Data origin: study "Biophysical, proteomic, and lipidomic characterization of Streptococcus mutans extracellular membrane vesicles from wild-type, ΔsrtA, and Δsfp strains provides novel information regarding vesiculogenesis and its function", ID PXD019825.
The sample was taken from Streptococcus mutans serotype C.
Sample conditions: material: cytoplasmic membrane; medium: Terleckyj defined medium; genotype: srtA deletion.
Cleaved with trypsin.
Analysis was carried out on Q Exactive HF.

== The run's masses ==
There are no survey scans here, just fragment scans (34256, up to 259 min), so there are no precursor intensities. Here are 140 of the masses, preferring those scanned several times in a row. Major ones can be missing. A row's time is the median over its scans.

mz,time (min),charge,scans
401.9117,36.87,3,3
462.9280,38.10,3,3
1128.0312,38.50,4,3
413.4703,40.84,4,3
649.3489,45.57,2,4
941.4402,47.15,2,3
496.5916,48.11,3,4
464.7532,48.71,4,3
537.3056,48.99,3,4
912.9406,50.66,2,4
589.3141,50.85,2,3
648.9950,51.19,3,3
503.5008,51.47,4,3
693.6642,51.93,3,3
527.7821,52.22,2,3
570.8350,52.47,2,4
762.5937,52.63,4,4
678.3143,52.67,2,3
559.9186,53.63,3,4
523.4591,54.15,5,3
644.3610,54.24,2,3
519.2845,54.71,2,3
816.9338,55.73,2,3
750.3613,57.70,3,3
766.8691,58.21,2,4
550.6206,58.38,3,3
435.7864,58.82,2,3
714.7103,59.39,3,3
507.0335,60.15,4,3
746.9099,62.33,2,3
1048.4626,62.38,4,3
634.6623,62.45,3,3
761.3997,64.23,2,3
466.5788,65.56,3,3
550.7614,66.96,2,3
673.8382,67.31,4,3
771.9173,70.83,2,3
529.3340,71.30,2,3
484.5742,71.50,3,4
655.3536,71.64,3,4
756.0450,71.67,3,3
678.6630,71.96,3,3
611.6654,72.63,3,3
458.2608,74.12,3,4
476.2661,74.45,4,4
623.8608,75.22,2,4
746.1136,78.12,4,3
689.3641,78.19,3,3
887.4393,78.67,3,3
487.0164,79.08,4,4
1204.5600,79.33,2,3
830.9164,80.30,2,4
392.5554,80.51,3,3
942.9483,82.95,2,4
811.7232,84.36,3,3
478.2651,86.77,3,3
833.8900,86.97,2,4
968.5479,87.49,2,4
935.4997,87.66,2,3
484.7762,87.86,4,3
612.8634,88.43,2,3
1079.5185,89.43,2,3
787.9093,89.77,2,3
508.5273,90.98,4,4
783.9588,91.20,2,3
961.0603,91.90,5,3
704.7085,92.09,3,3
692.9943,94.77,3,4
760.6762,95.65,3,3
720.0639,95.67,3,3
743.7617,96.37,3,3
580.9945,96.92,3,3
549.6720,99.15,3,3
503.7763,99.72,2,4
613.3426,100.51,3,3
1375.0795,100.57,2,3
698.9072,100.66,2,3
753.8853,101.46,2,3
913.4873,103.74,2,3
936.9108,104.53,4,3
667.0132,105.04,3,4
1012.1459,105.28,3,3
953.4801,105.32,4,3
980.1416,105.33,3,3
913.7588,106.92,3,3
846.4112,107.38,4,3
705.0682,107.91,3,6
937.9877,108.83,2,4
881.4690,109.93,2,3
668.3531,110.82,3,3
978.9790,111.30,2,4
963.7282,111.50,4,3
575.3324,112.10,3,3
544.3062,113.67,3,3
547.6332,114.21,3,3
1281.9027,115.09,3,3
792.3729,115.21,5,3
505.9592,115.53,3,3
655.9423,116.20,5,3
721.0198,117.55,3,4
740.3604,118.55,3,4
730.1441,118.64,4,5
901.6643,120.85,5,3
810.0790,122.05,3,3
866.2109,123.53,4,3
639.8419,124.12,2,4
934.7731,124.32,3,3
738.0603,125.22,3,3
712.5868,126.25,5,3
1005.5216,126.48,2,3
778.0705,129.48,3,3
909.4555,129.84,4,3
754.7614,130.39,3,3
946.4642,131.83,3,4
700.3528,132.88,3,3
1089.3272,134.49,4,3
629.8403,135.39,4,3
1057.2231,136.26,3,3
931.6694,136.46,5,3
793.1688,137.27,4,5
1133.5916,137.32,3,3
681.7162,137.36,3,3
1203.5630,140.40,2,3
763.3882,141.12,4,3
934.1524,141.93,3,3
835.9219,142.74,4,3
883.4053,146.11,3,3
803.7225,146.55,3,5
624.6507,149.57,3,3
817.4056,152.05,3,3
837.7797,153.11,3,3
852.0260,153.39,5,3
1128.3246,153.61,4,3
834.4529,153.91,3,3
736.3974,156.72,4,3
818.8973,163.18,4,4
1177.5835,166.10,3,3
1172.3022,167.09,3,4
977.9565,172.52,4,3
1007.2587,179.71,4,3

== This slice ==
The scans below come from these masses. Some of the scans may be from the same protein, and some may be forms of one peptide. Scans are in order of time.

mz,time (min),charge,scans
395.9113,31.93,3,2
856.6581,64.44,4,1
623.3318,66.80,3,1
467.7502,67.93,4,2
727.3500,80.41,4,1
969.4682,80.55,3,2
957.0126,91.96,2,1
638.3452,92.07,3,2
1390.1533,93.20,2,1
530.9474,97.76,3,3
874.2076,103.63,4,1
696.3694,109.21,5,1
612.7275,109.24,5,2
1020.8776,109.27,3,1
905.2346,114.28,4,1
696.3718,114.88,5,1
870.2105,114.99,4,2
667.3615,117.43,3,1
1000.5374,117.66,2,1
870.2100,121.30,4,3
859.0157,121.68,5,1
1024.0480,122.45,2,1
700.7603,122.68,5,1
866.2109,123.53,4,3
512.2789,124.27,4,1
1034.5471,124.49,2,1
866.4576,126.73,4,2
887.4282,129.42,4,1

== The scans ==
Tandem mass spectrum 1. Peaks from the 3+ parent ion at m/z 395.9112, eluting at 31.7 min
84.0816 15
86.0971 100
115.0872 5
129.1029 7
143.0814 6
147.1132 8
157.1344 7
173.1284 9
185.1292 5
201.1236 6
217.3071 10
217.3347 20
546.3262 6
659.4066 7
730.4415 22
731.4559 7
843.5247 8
Best match: IAASLALKEAAK (confidence 99%)
From: Elongation factor G (fusA, Q8DVV4)
Marked peaks:
86.0971: immonium L/I
730.4415: y7
84.0816: immonium K-NH3
843.5247: y8
147.1132: y1
157.1344: a2
129.1029: y1-H2O
659.4066: y6
546.3262: y5
201.1236: y2-NH3
143.0814: internal AA
185.1292: b2
115.0872: internal AA-CO

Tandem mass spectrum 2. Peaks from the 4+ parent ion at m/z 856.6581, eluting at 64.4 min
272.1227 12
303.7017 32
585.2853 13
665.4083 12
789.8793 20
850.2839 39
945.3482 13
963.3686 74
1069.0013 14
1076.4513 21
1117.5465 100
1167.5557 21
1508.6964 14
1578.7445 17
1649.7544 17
Best match: NQEM(+15.99)SDELILPSSAELAASSDSNIEKKNEEK as its M+1 isotope (confidence 60%)
From: Helix-turn-helix domain-containing protein (IGS65_007530, A0AAX1K288), if the peptide is right
Marked peaks:
1117.5465: y21 2+
963.3686: b8
850.2839: b7
1076.4513: b9
789.8793: y14 2+
1578.7445: y14
1069.0013: y20 2+
585.2853: internal PSSAEL
945.3482: b8-H2O
272.1227: internal PSS

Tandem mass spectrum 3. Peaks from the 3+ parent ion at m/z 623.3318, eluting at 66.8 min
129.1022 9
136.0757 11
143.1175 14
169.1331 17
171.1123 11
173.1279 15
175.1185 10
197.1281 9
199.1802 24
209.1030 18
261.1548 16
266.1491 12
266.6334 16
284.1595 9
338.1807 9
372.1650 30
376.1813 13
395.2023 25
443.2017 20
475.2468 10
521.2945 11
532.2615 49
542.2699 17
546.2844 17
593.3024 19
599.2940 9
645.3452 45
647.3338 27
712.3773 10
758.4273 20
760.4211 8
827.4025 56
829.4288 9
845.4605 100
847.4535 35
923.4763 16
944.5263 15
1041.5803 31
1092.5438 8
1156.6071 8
Best match: YAHAVGLDPVSIIHGYR (confidence 99%)
From: Helix-turn-helix domain-containing protein (IGS65_007530, A0AAX1K288)
Marked peaks:
845.4605: y7
827.4025: b8
532.2615: y4
645.3452: y5
1041.5803: y9
372.1650: b3
395.2023: y3
758.4273: y6
443.2017: b4
209.1030: internal AH
169.1331: internal PV-CO
542.2699: b5
266.6334: y4 2+
944.5263: y8
143.1175: internal AV-CO
266.1491: internal PVS-H2O
521.2945: y9 2+
136.0757: immonium Y
171.1123: internal AV
175.1185: y1
712.3773: b7
599.2940: b6
284.1595: internal PVS
338.1807: y2
197.1281: internal PV
1092.5438: b11-H2O
1156.6071: y10

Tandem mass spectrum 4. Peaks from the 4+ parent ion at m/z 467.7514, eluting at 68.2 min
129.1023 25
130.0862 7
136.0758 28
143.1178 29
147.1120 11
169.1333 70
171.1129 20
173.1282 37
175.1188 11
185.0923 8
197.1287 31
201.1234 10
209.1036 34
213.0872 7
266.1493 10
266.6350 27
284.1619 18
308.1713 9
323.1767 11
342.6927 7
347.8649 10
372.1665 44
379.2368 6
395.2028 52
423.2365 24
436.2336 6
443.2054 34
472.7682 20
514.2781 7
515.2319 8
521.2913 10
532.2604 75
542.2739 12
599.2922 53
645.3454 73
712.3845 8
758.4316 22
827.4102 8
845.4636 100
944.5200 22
The same neutral mass as scan 3, in a different charge state. The peaks in common include scan 3's y3, y4, y4 2+, y5, y6, y7, y8 and y9 2+.
Best match: YAHAVGLDPVSIIHGYR (confidence 99%)
From: Helix-turn-helix domain-containing protein (IGS65_007530, A0AAX1K288)
Marked peaks:
845.4636: y7
532.2604: y4
645.3454: y5
169.1333: internal PV-CO
599.2922: b6
395.2028: y3
372.1665: b3
173.1282: internal SI-CO
443.2054: b4
209.1036: internal AH
197.1287: internal PV
143.1178: internal AV-CO
136.0758: immonium Y
266.6350: y4 2+
423.2365: y7 2+
758.4316: y6
944.5200: y8
472.7682: y8 2+
171.1129: internal AV
284.1619: internal PVS
542.2739: b5
175.1188: y1
323.1767: y5 2+
347.8649: y9 3+
266.1493: internal PVS-H2O
521.2913: y9 2+
201.1234: internal SI
308.1713: internal HAV
185.0923: internal DP-CO
515.2319: y4-NH3
712.3845: b7
827.4102: b8
213.0872: internal DP
514.2781: a5

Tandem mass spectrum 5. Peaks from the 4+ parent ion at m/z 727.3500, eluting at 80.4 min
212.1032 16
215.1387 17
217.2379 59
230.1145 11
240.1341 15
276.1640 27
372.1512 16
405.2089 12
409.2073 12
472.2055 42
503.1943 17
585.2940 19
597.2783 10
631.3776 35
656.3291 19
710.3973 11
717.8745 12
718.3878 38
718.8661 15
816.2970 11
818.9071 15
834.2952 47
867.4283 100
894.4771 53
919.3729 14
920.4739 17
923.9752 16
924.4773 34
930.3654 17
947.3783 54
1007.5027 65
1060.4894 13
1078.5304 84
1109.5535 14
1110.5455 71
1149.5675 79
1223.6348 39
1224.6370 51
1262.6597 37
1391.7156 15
Best match: NQEMSDELILPSSAELAASSDSNIEKK (confidence 90%)
From: Helix-turn-helix domain-containing protein (IGS65_007530, A0AAX1K288)
Marked peaks:
867.4283: y17 2+
1078.5304: y10
1149.5675: y11
1007.5027: y9
947.3783: b8
834.2952: b7
472.2055: internal PSSAE
1262.6597: y12
631.3776: y5
924.4773: y18 2+ isotope
920.4739: y8
503.1943: b4
372.1512: b3
212.1032: internal AAS-H2O
923.9752: y18 2+
1391.7156: y13
818.9071: y16 2+
230.1145: internal AAS

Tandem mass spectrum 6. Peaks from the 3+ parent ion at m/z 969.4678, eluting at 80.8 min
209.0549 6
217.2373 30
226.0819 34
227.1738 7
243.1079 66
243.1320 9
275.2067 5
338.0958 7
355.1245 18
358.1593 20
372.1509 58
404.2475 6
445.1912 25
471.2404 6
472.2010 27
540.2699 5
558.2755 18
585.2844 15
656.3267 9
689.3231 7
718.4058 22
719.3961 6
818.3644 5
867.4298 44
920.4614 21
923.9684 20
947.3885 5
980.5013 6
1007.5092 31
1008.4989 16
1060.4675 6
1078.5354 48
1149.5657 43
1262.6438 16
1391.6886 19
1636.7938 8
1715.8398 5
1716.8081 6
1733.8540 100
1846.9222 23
Same neutral mass as scan 5, in a different charge state and at about the same time. Recurring here: scan 5's y8, y9, y10, y11, y12, y13, y17 2+ and y18 2+.
Best match: NQEMSDELILPSSAELAASSDSNIEKK (confidence 99%)
From: Helix-turn-helix domain-containing protein (IGS65_007530, A0AAX1K288)
Marked peaks:
1733.8540: y17
243.1079: b2
372.1509: b3
1078.5354: y10
867.4298: y17 2+
1149.5657: y11
226.0819: b2-NH3
1007.5092: y9
472.2010: internal PSSAE
445.1912: internal SDEL
1846.9222: y18
718.4058: y6
920.4614: y8
923.9684: y18 2+
358.1593: internal DEL
1391.6886: y13
355.1245: b3-NH3
1262.6438: y12
585.2844: internal PSSAEL
243.1320: internal EL
1636.7938: y16
227.1738: internal LI
404.2475: y3
471.2404: internal DELI
1060.4675: b9
980.5013: y19 2+
1716.8081: y17-NH3
947.3885: b8
1715.8398: y17-H2O
275.2067: y2

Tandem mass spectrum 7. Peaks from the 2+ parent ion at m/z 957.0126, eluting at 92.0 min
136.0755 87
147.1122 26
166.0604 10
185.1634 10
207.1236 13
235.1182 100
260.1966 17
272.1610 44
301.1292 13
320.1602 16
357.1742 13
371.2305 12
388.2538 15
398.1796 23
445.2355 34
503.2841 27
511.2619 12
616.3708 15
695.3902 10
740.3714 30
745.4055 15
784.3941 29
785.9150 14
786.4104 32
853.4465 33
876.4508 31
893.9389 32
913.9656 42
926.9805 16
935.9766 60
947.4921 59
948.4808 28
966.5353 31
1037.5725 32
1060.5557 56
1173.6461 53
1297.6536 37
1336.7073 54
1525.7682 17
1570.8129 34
Best match: TGIAPHYILAMELDQLK (confidence 99%)
From: Helix-turn-helix domain-containing protein (IGS65_007530, A0AAX1K288)
Marked peaks:
235.1182: internal PH
136.0755: immonium Y
947.4921: y8
1060.5557: y9
1336.7073: y11
1173.6461: y10
272.1610: b3
1297.6536: b12
1570.8129: y13
853.4465: b8
1037.5725: b10
966.5353: b9
876.4508: y7
740.3714: b7
503.2841: y4
147.1122: y1
398.1796: internal PHY
260.1966: y2
1525.7682: b14
388.2538: y3
745.4055: y6
616.3708: y5
785.9150: y13 2+
207.1236: internal PH-CO
357.1742: internal LDQ
301.1292: internal HY
371.2305: y3-NH3
511.2619: internal PHYI

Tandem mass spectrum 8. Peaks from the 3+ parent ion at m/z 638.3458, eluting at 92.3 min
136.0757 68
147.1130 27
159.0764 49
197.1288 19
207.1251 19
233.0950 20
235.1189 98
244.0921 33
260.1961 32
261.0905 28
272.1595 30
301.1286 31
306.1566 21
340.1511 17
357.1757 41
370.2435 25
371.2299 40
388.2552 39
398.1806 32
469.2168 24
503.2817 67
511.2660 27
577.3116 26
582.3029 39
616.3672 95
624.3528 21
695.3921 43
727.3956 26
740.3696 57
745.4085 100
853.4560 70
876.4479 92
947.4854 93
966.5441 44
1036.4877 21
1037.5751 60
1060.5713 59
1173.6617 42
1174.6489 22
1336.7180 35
The same neutral mass as scan 7, at another charge and at about the same time. Shared peaks include scan 7's y4, y5, y6, y7, y8, y9, y10 and y11.
Best match: TGIAPHYILAMELDQLK (confidence 99%)
From: Helix-turn-helix domain-containing protein (IGS65_007530, A0AAX1K288)
Marked peaks:
745.4085: y6
235.1189: internal PH
616.3672: y5
947.4854: y8
876.4479: y7
853.4560: b8
136.0757: immonium Y
503.2817: y4
1037.5751: b10
1060.5713: y9
740.3696: b7
159.0764: b2
966.5441: b9
695.3921: internal PHYILA
1173.6617: y10
357.1757: internal LDQ
371.2299: y3-NH3
388.2552: y3
1336.7180: y11
244.0921: internal DQ
260.1961: y2
398.1806: internal PHY
301.1286: internal HY
272.1595: b3
261.0905: internal ME
511.2660: internal PHYI
147.1130: y1
727.3956: y6-H2O
577.3116: b6
370.2435: y3-H2O
469.2168: internal APHY
624.3528: internal PHYIL
306.1566: internal APH
233.0950: internal ME-CO
207.1251: internal PH-CO

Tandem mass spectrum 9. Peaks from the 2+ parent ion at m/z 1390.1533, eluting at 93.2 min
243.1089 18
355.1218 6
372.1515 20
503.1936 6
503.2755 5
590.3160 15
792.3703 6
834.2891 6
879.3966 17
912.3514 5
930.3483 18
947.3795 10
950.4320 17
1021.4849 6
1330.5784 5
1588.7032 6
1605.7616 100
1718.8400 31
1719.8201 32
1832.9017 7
Best match: NQEMSDELILPSSAELAASSDSNIEK as its M+1 isotope (confidence 99%)
From: Helix-turn-helix domain-containing protein (IGS65_007530, A0AAX1K288)
Marked peaks:
1605.7616: y16
1718.8400: y17
372.1515: b3
243.1089: b2
930.3483: b8-NH3
950.4320: y9
879.3966: y8
590.3160: y5
947.3795: b8
834.2891: b7
503.1936: b4
1588.7032: y16-NH3
1021.4849: y10
792.3703: y7
355.1218: b3-NH3
503.2755: y4

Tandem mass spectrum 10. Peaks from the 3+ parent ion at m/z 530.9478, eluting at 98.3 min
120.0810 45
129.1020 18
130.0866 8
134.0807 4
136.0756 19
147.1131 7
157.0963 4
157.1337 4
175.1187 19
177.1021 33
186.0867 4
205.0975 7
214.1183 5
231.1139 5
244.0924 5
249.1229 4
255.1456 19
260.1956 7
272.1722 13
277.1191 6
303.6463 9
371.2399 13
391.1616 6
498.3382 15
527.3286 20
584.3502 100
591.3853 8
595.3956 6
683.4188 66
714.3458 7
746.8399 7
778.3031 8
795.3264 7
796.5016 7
Best match: GFEFENAIVGGVVPR (confidence 99%)
From: Elongation factor G (fusA, Q8DVV4)
Marked peaks:
584.3502: y6
683.4188: y7
120.0810: immonium F
177.1021: a2
527.3286: y5
255.1456: y2-NH3
175.1187: y1
129.1020: internal VG-CO
371.2399: y3
272.1722: y2
778.3031: b7-NH3
205.0975: b2
795.3264: b7
796.5016: y8
277.1191: internal FE
391.1616: internal FEN
214.1183: internal VGG
244.0924: internal EN
249.1229: internal FE-CO
186.0867: internal NA
157.0963: internal VG

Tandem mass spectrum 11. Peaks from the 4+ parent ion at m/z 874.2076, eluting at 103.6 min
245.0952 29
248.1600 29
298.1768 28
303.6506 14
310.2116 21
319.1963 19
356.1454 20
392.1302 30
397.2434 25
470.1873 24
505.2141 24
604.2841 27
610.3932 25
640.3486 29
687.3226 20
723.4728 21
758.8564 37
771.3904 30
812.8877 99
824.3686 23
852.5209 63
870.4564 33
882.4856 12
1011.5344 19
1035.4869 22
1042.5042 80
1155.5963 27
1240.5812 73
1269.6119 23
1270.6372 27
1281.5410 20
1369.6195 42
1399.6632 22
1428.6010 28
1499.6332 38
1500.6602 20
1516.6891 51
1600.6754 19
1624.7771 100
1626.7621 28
Best match: TAKPVILEPM(+15.99)M(+15.99)LVTITVPEENLGDVMGHVTAR (confidence 90%)
From: Elongation factor G (fusA, Q8DVV4)
Marked peaks:
1624.7771: y15
812.8877: y15 2+
1042.5042: y10
852.5209: b8
870.4564: y8
771.3904: y7
392.1302: internal PM(+15.99)M(+15.99)
640.3486: y6
245.0952: internal PM(+15.99)
298.1768: internal TVP
604.2841: internal PM(+15.99)M(+15.99)LV
1155.5963: y11
610.3932: b6
470.1873: internal PEEN
505.2141: internal PM(+15.99)M(+15.99)L
310.2116: internal PVI
723.4728: b7
356.1454: internal PEE

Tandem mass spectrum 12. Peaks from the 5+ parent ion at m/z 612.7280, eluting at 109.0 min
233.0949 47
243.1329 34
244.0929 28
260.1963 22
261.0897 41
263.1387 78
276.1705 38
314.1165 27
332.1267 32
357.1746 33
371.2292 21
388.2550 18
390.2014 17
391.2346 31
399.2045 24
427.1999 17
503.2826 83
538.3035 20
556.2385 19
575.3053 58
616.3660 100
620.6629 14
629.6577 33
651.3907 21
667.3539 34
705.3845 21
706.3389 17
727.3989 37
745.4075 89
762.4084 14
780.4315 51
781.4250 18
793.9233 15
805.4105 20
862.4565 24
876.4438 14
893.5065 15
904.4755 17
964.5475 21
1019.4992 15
Compared with scan 8, the neutral mass is about 1146.59 Da heavier. Shared peaks include scan 8's y2, y3, y4, y5, y6 and y7.
Best match: KLSFDDVVDKTGIAPHYILAMELDQLK (confidence 99%)
From: Helix-turn-helix domain-containing protein (IGS65_007530, A0AAX1K288)
Marked peaks:
616.3660: y5
745.4075: y6
503.2826: y4
575.3053: b16 3+
233.0949: internal ME-CO
261.0897: internal ME
727.3989: y6-H2O
243.1329: internal EL
667.3539: b18 3+
629.6577: b17 3+
357.1746: internal LDQ
332.1267: internal AME
244.0929: internal DQ
314.1165: internal AME-H2O
862.4565: b16 2+
260.1963: y2
371.2292: y3-NH3
805.4105: b7
388.2550: y3
706.3389: b6
904.4755: b8
1019.4992: b9
793.9233: b15 2+
876.4438: y7

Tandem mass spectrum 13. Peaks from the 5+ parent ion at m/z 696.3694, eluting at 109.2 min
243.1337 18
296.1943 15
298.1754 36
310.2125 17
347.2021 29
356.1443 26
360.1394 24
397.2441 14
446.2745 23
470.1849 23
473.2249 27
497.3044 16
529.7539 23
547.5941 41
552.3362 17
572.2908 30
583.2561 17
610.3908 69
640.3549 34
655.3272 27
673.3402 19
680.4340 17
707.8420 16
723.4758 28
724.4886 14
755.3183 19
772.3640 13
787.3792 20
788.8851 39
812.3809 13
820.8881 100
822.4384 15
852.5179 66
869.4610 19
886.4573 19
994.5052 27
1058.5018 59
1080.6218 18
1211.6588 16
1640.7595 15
Compared with scan 11, the neutral mass is about 15.99 Da lighter. Recurring here: scan 11's b6, b7, b8 and y6.
Best match: TAKPVILEPMMLVTITVPEENLGDVM(+15.99)GHVTAR (confidence 90%)
From: Elongation factor G (fusA, Q8DVV4)
Marked peaks:
820.8881: y15 2+
610.3908: b6
852.5179: b8
1058.5018: y10
547.5941: y15 3+
788.8851: y15-CH4SO 2+
298.1754: internal TVP
640.3549: y6
572.2908: internal PMMLV
347.2021: y3
723.4758: b7
994.5052: y27 3+
473.2249: internal PMML
356.1443: internal PEE
360.1394: internal PMM
446.2745: y4
470.1849: internal PEEN
529.7539: y10 2+
787.3792: y7
673.3402: internal PMMLVT
886.4573: y8
243.1337: internal LE
1080.6218: b10
310.2125: internal PVI
552.3362: internal PVILE
497.3044: b5
707.8420: y13 2+
1211.6588: b11
1640.7595: y15
772.3640: y14 2+
812.3809: y15-NH3 2+

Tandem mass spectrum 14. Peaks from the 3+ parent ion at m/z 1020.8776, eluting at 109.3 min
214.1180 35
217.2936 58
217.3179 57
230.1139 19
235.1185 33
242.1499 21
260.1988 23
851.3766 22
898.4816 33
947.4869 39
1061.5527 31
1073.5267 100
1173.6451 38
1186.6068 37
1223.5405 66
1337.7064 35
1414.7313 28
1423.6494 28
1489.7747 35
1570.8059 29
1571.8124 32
Best match: KLSFDDVVDKTGIAPHYILAMELDQLK as its M+1 isotope (confidence 60%)
From: Helix-turn-helix domain-containing protein (IGS65_007530, A0AAX1K288), if the peptide is right
Marked peaks:
947.4869: y8
1173.6451: y10
1489.7747: b14
1571.8124: y13 isotope
1570.8059: y13
260.1988: y2
242.1499: internal GIA

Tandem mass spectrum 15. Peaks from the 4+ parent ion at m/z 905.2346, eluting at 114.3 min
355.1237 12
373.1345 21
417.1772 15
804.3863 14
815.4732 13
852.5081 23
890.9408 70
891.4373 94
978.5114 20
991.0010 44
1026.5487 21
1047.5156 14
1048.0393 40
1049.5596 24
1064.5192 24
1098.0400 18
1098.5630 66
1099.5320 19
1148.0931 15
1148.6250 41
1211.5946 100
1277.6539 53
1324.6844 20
Relative to scan 13, this peptide measures about 140.10 Da heavier. The peaks in common include scan 13's b8. Shifted by that mass, divided by the ion's charge: scan 13's y8 to 1026.5487 (y9 here), y15 2+ to 890.9408 (y16 2+ here).
Best match: TAKPVILEPMMLVTITVPEENLGDVMGHVTARR (confidence 60%)
From: Elongation factor G (fusA, Q8DVV4), if the peptide is right
Marked peaks:
891.4373: y16 2+ isotope
890.9408: y16 2+
991.0010: y18 2+
1148.6250: b32 3+
852.5081: b8
1026.5487: y9
373.1345: internal EEN
355.1237: internal EEN-H2O

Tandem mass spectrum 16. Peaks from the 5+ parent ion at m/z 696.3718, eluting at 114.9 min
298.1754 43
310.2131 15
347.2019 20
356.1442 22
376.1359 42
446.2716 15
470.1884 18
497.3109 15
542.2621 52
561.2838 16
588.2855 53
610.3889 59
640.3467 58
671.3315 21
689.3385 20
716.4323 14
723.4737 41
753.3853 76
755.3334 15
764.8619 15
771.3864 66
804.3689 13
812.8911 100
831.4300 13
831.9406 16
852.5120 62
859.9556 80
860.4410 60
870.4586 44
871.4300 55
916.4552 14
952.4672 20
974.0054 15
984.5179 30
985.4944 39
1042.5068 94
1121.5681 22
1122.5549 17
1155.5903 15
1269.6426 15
Best match: TAKPVILEPMM(+15.99)LVTITVPEENLGDVMGHVTAR (confidence 45%) / TAKPVILEPM(+15.99)MLVTITVPEENLGDVMGHVTAR (confidence 40%)
The site of the modification is ambiguous.
From: Elongation factor G (fusA, Q8DVV4)
Marked peaks for the first candidate:
812.8911: y15 2+
1042.5068: y10
753.3853: y7-H2O
771.3864: y7
852.5120: b8
610.3889: b6
640.3467: y6
588.2855: internal PMM(+15.99)LV
542.2621: y15 3+
870.4586: y8
298.1754: internal TVP
376.1359: internal PMM(+15.99)
723.4737: b7
985.4944: y9
356.1442: internal PEE
347.2019: y3
689.3385: internal PMM(+15.99)LVT
470.1884: internal PEEN
1155.5903: y11
310.2131: internal PVI
446.2716: y4
497.3109: b5
1269.6426: y12
804.3689: y15-NH3 2+

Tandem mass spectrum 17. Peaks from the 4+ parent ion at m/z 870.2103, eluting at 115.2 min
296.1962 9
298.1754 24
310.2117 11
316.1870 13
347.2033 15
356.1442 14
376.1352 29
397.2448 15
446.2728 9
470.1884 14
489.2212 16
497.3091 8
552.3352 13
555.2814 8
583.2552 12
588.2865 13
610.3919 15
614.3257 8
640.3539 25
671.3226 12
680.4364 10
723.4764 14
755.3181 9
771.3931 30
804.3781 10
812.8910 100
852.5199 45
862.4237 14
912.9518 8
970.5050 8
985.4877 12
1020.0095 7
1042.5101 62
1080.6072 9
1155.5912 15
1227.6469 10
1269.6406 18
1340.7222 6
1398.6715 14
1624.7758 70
The same neutral mass as scan 13, in a different charge state, but 6 min later. A modification may sit on another residue here, which would move the fragments between the two sites. Recurring here: scan 13's b5, b6, b7, b8, b10, y3, y4 and y6.
Best match: TAKPVILEPMM(+15.99)LVTITVPEENLGDVMGHVTAR (confidence 85%) / TAKPVILEPM(+15.99)MLVTITVPEENLGDVMGHVTAR (confidence 15%)
The site of the modification is ambiguous.
From: Elongation factor G (fusA, Q8DVV4)
Marked peaks for the first candidate:
812.8910: y15 2+
1624.7758: y15
1042.5101: y10
852.5199: b8
771.3931: y7
376.1352: internal PMM(+15.99)
640.3539: y6
298.1754: internal TVP
1269.6406: y12
489.2212: internal PMM(+15.99)L
610.3919: b6
1155.5912: y11
347.2033: y3
862.4237: y16 2+
723.4764: b7
356.1442: internal PEE
1398.6715: y13
470.1884: internal PEEN
588.2865: internal PMM(+15.99)LV
552.3352: internal PVILE
316.1870: internal TIT
985.4877: y9
310.2117: internal PVI
1227.6469: b11
804.3781: y15-NH3 2+
1080.6072: b10
446.2728: y4
912.9518: y17 2+
614.3257: b11 2+
497.3091: b5
1020.0095: y19 2+
1340.7222: b12

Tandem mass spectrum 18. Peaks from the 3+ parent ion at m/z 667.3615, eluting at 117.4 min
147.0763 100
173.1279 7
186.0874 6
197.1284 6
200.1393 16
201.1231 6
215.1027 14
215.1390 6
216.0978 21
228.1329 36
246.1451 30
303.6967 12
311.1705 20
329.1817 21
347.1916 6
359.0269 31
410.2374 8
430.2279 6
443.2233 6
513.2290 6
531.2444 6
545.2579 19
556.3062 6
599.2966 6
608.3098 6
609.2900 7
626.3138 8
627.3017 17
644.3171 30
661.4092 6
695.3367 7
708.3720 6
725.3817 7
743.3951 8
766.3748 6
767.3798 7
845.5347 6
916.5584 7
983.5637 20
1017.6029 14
Best match: VDTTNLVNAGLTNINLTVQ (confidence 90%)
From: Helix-turn-helix domain-containing protein (IGS65_007530, A0AAX1K288)
Marked peaks:
147.0763: y1
228.1329: y2-H2O
246.1451: y2
644.3171: b6
329.1817: y3-H2O
216.0978: internal TN
627.3017: b6-NH3
215.1027: b2
626.3138: b6-H2O
743.3951: b7
725.3817: b7-H2O
173.1279: internal TV-CO
347.1916: y3
531.2444: b5
186.0874: internal NA
215.1390: internal LT
201.1231: internal TV
513.2290: b5-H2O
443.2233: internal TNIN
197.1284: internal LT-H2O
430.2279: internal TTNL
556.3062: y5-H2O

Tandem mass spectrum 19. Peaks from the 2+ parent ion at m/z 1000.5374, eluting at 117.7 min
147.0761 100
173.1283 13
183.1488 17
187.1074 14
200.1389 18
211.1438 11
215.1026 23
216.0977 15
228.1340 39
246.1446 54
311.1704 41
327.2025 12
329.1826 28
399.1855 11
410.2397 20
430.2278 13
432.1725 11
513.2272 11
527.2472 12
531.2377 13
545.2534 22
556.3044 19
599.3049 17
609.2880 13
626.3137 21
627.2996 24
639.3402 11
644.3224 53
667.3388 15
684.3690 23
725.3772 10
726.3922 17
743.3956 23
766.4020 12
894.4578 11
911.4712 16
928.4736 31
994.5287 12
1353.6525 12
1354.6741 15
Same neutral mass as scan 18, in a different charge state and at about the same time. Recurring here: scan 18's b2, b5, b6, b7, y1 and y2.
Best match: VDTTNLVNAGLTNINLTVQ (confidence 90%)
From: Helix-turn-helix domain-containing protein (IGS65_007530, A0AAX1K288)
Marked peaks:
147.0761: y1
246.1446: y2
644.3224: b6
228.1340: y2-H2O
928.4736: b9
329.1826: y3-H2O
627.2996: b6-NH3
215.1026: b2
743.3956: b7
626.3137: b6-H2O
556.3044: y5-H2O
216.0977: internal TN
187.1074: a2
531.2377: b5
430.2278: internal TTNL
327.2025: internal NLV
399.1855: b4-H2O
513.2272: b5-H2O
432.1725: internal DTTN
725.3772: b7-H2O

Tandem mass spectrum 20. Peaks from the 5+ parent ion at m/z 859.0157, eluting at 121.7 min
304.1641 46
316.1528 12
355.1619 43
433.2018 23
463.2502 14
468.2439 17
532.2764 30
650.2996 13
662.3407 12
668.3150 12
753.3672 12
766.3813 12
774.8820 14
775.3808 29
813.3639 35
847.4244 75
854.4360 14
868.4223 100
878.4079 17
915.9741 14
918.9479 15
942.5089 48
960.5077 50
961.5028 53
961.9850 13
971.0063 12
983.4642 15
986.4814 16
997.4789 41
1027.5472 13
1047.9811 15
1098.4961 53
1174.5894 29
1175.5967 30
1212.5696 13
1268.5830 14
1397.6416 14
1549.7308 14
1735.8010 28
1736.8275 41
Best match: SIEEPQELAIDSLDVTQNITEETPQIEDFKVESEEASK (confidence 90%)
From: Helix-turn-helix domain-containing protein (IGS65_007530, A0AAX1K288)
Marked peaks:
868.4223: y15 2+
1098.4961: y19 2+
355.1619: internal EPQ
997.4789: b9
813.3639: b7
878.4079: y8
468.2439: internal PQEL
1047.9811: y18 2+
918.9479: y16 2+
983.4642: y17 2+
1268.5830: y11
1397.6416: y12
650.2996: y6

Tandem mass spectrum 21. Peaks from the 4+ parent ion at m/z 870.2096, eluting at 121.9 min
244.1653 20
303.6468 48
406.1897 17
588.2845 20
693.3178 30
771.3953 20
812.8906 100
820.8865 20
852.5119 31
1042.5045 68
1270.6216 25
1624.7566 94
Best match: TAKPVILEPMM(+15.99)LVTITVPEENLGDVMGHVTAR (confidence 30%) / TAKPVILEPM(+15.99)MLVTITVPEENLGDVMGHVTAR (confidence 30%)
The site of the modification is ambiguous.
From: Elongation factor G (fusA, Q8DVV4), if the peptide is right
Marked peaks for the first candidate:
812.8906: y15 2+
1624.7566: y15
1042.5045: y10
852.5119: b8
588.2845: internal PMM(+15.99)LV
771.3953: y7

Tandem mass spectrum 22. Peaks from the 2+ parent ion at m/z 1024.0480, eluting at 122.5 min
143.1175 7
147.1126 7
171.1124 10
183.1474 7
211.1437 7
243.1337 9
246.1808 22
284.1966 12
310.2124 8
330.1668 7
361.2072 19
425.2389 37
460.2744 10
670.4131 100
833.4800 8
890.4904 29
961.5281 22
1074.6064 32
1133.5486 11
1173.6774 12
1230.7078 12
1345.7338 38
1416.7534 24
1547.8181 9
Best match: GLIESMAN(+0.98)GVLAGYPIVDVK (confidence 99%)
From: Elongation factor G (fusA, Q8DVV4)
Marked peaks:
670.4131: y6
1345.7338: y13
425.2389: internal PIVD
1074.6064: y10
890.4904: y8
1416.7534: y14
961.5281: y9
246.1808: y2
361.2072: y3
1230.7078: y12
284.1966: b3
1173.6774: y11
171.1124: b2
460.2744: y4
1547.8181: y15
243.1337: internal IE
310.2124: internal PIV
833.4800: y7
147.1126: y1
143.1175: a2
211.1437: internal PI
330.1668: internal IES
183.1474: internal PI-CO

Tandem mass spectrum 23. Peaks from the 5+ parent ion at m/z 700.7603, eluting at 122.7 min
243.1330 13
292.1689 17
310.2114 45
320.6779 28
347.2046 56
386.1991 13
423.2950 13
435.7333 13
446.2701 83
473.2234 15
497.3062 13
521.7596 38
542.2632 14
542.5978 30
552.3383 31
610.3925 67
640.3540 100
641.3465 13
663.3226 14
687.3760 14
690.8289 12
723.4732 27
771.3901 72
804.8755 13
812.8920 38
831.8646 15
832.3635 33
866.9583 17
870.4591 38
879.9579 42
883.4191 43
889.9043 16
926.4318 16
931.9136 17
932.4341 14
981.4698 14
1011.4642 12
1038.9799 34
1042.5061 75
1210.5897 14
Best match: TAKPVILEPMMLVTITVPEENLGDVMGHVTAR with a potassium ion in place of a proton (+37.956 Da); the site is not settled (confidence 40%)
From: Elongation factor G (fusA, Q8DVV4), if the peptide is right
Marked peaks:
640.3540: y6
446.2701: y4
1042.5061: y10
771.3901: y7
610.3925: b6
347.2046: y3
310.2114: internal PVI
883.4191: y24 3+
521.7596: y10 2+
870.4591: y8
1038.9799: y19 2+
552.3383: internal PVILE
320.6779: y6 2+
723.4732: b7
292.1689: y5 2+
931.9136: y17 2+
926.4318: y25 3+
473.2234: internal PMML
831.8646: y15 2+
1210.5897: y22 2+
423.2950: internal PVIL
435.7333: y8 2+
497.3062: b5
386.1991: y7 2+
243.1330: internal LE
690.8289: y13-H2O 2+

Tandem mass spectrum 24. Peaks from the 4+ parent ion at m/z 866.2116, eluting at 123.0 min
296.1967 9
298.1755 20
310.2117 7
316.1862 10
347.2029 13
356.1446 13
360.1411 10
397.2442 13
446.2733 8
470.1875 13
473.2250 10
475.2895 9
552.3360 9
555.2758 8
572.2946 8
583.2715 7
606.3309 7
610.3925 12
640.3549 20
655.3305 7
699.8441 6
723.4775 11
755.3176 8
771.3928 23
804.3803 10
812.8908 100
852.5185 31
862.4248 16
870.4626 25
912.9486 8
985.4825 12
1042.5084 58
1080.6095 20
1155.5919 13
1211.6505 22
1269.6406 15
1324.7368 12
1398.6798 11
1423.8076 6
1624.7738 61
Compared with scan 13, the neutral mass is about 15.99 Da lighter. The peaks in common include that scan's b6, b7, b8, b10, b11, y3, y4 and y6. Shifted by that mass, divided by the ion's charge: scan 13's y7 to 771.3928, y8 to 870.4626, y10 to 1042.5084, y13 2+ to 699.8441, y15 to 1624.7738.
Best match: TAKPVILEPMMLVTITVPEENLGDVMGHVTAR (confidence 99%)
From: Elongation factor G (fusA, Q8DVV4)
Marked peaks:
812.8908: y15 2+
1624.7738: y15
1042.5084: y10
852.5185: b8
870.4626: y8
771.3928: y7
1211.6505: b11
298.1755: internal TVP
1080.6095: b10
640.3549: y6
862.4248: y16 2+
1269.6406: y12
347.2029: y3
1155.5919: y11
356.1446: internal PEE
470.1875: internal PEEN
1324.7368: b12
985.4825: y9
610.3925: b6
723.4775: b7
1398.6798: y13
360.1411: internal PMM
804.3803: y15-NH3 2+
473.2250: internal PMML
316.1862: internal TIT
552.3360: internal PVILE
475.2895: b9 2+
572.2946: internal PMMLV
912.9486: y17 2+
446.2733: y4
583.2715: internal PEENL
310.2117: internal PVI
606.3309: b11 2+
1423.8076: b13
699.8441: y13 2+

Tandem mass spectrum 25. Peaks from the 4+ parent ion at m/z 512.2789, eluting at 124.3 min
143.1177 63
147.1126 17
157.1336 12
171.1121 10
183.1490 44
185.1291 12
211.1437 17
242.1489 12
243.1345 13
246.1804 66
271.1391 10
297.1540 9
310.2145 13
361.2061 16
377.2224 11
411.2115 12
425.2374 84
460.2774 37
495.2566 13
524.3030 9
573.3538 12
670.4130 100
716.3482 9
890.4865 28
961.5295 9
Against scan 22, this peptide measures about 0.99 Da lighter. Recurring here: scan 22's b2, y1, y2, y3, y4, y6, y8 and y9.
Best match: GLIESMANGVLAGYPIVDVK (confidence 90%)
From: Elongation factor G (fusA, Q8DVV4)
Marked peaks:
670.4130: y6
425.2374: internal PIVD
246.1804: y2
143.1177: a2
183.1490: internal PI-CO
460.2774: y4
890.4865: y8
211.1437: internal PI
147.1126: y1
361.2061: y3
243.1345: internal IE
242.1489: internal LAG
185.1291: internal LA
573.3538: y5
157.1336: internal LA-CO
171.1121: b2
271.1391: internal NGV
961.5295: y9
524.3030: internal PIVDV

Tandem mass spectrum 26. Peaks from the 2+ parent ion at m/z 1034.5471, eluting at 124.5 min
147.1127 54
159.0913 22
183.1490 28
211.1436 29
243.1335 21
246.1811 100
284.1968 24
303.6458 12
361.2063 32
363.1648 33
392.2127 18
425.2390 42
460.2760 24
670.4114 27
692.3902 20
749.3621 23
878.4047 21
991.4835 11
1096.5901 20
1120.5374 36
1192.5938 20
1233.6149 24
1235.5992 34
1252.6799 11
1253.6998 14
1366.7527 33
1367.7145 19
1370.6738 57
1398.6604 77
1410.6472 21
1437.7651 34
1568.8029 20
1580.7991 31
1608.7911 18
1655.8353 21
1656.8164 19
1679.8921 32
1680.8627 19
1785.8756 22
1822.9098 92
Best match: no confident match

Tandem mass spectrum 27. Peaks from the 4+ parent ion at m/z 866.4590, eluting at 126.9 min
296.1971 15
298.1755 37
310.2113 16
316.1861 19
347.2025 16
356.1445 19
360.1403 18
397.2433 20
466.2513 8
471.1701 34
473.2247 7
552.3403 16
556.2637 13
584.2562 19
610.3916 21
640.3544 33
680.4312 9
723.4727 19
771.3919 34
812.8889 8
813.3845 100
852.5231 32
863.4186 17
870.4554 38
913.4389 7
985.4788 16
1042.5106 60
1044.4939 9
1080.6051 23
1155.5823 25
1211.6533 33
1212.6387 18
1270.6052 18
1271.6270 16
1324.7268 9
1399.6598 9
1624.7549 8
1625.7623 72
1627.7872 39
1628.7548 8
Compared with scan 24, the neutral mass is about 0.99 Da heavier. Recurring here: that scan's b12, y3, y6, y7, y8, y9, y10 and y11. Shifted by that mass, divided by the ion's charge: scan 24's y12 to 1270.6052, y13 to 1399.6598, y15 to 1625.7623, y15 2+ to 813.3845, y17 2+ to 913.4389.
Best match: TAKPVILEPMMLVTITVPEEN(+0.98)LGDVMGHVTAR (confidence 98%)
From: Elongation factor G (fusA, Q8DVV4)
Marked peaks:
813.3845: y15 2+
1625.7623: y15
1042.5106: y10
870.4554: y8
298.1755: internal TVP
771.3919: y7
471.1701: internal PEEN(+0.98)
1211.6533: b11
640.3544: y6
852.5231: b8
1155.5823: y11
1080.6051: b10
610.3916: b6
316.1861: internal TIT
584.2562: internal PEEN(+0.98)L
356.1445: internal PEE
723.4727: b7
360.1403: internal PMM
1270.6052: y12
347.2025: y3
985.4788: y9
310.2113: internal PVI
552.3403: internal PVILE
1399.6598: y13
1324.7268: b12
473.2247: internal PMML
913.4389: y17 2+

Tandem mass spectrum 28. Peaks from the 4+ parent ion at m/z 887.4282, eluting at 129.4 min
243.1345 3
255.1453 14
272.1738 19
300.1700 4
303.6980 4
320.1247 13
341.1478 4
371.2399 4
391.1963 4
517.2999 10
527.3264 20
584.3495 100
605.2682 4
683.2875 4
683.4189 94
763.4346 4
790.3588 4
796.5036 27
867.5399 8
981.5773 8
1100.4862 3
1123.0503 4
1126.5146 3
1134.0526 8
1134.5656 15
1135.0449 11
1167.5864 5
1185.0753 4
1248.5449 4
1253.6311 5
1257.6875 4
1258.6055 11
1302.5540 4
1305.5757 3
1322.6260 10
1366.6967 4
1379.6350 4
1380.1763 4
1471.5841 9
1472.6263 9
Best match: GQFGDVWIEFTPNEEGKGFEFENAIVGGVVPR, carrying a sodium ion in place of a proton (+21.982 Da) at an undetermined site (confidence 40%)
From: Elongation factor G (fusA, Q8DVV4), if the peptide is right
Marked peaks:
584.3495: y6
683.4189: y7
796.5036: y8
527.3264: y5
272.1738: y2
255.1453: y2-NH3
320.1247: internal FGD
1322.6260: y24 2+
867.5399: y9
981.5773: y10
300.1700: internal WI
1123.0503: y21 2+
1257.6875: y12
790.3588: b7
371.2399: y3
1302.5540: b11

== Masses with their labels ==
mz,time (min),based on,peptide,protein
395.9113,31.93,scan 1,IAASLALKEAAK,fusA
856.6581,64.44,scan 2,NQEM(+15.99)SDELILPSSAELAASSDSNIEKKNEEK as its M+1 isotope (uncertain),"Helix-turn-helix domain-containing protein (A0AAX1K288), if the peptide is right"
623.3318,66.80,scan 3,YAHAVGLDPVSIIHGYR,Helix-turn-helix domain-containing protein (A0AAX1K288)
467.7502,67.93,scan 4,YAHAVGLDPVSIIHGYR,Helix-turn-helix domain-containing protein (A0AAX1K288)
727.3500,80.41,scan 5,NQEMSDELILPSSAELAASSDSNIEKK,Helix-turn-helix domain-containing protein (A0AAX1K288)
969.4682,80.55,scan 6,NQEMSDELILPSSAELAASSDSNIEKK,Helix-turn-helix domain-containing protein (A0AAX1K288)
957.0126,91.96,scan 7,TGIAPHYILAMELDQLK,Helix-turn-helix domain-containing protein (A0AAX1K288)
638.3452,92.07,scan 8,TGIAPHYILAMELDQLK,Helix-turn-helix domain-containing protein (A0AAX1K288)
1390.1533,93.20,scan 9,NQEMSDELILPSSAELAASSDSNIEK as its M+1 isotope,Helix-turn-helix domain-containing protein (A0AAX1K288)
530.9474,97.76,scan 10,GFEFENAIVGGVVPR,fusA
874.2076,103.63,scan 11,TAKPVILEPM(+15.99)M(+15.99)LVTITVPEENLGDVMGHVTAR,fusA
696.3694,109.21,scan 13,TAKPVILEPMMLVTITVPEENLGDVM(+15.99)GHVTAR,fusA
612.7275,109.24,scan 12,KLSFDDVVDKTGIAPHYILAMELDQLK,Helix-turn-helix domain-containing protein (A0AAX1K288)
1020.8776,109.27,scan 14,KLSFDDVVDKTGIAPHYILAMELDQLK as its M+1 isotope (uncertain),"Helix-turn-helix domain-containing protein (A0AAX1K288), if the peptide is right"
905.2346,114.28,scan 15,TAKPVILEPMMLVTITVPEENLGDVMGHVTARR (uncertain),"fusA, if the peptide is right"
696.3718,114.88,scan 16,TAKPVILEPMM(+15.99)LVTITVPEENLGDVMGHVTAR (site uncertain),fusA
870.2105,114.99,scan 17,TAKPVILEPMM(+15.99)LVTITVPEENLGDVMGHVTAR (site uncertain),fusA
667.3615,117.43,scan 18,VDTTNLVNAGLTNINLTVQ,Helix-turn-helix domain-containing protein (A0AAX1K288)
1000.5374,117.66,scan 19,VDTTNLVNAGLTNINLTVQ,Helix-turn-helix domain-containing protein (A0AAX1K288)
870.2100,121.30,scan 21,TAKPVILEPMM(+15.99)LVTITVPEENLGDVMGHVTAR (only a guess),"fusA, if the peptide is right"
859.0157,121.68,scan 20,SIEEPQELAIDSLDVTQNITEETPQIEDFKVESEEASK,Helix-turn-helix domain-containing protein (A0AAX1K288)
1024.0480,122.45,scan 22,GLIESMAN(+0.98)GVLAGYPIVDVK,fusA
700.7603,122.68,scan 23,TAKPVILEPMMLVTITVPEENLGDVMGHVTAR with a potassium ion in place of a proton (+37.956 Da) (unlocalised) (only a guess),"fusA, if the peptide is right"
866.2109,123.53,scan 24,TAKPVILEPMMLVTITVPEENLGDVMGHVTAR,fusA
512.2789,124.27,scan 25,GLIESMANGVLAGYPIVDVK,fusA
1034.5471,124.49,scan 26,unlabelled,-
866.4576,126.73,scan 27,TAKPVILEPMMLVTITVPEEN(+0.98)LGDVMGHVTAR,fusA
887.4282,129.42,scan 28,GQFGDVWIEFTPNEEGKGFEFENAIVGGVVPR with a sodium ion in place of a proton (+21.982 Da); the site is not settled (only a guess),"fusA, if the peptide is right"

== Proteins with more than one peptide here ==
- Scans 1, 10, 11, 13, 16, 17, 22, 24, 25 and 27: 4 peptides of Elongation factor G (fusA, Q8DVV4). These scans cover residues 520-534, 543-562 and 582-625 of its 693 residues. Scans 15, 21, 23 and 28 may belong here too.
- Scans 3, 4, 5, 6, 7, 8, 9, 12, 18, 19 and 20: 7 peptides of Helix-turn-helix domain-containing protein (IGS65_007530, A0AAX1K288). These scans cover residues 16-42, 56-99, 104-141 and 307-325 of its 325 residues. Scans 2 and 14 may belong here too.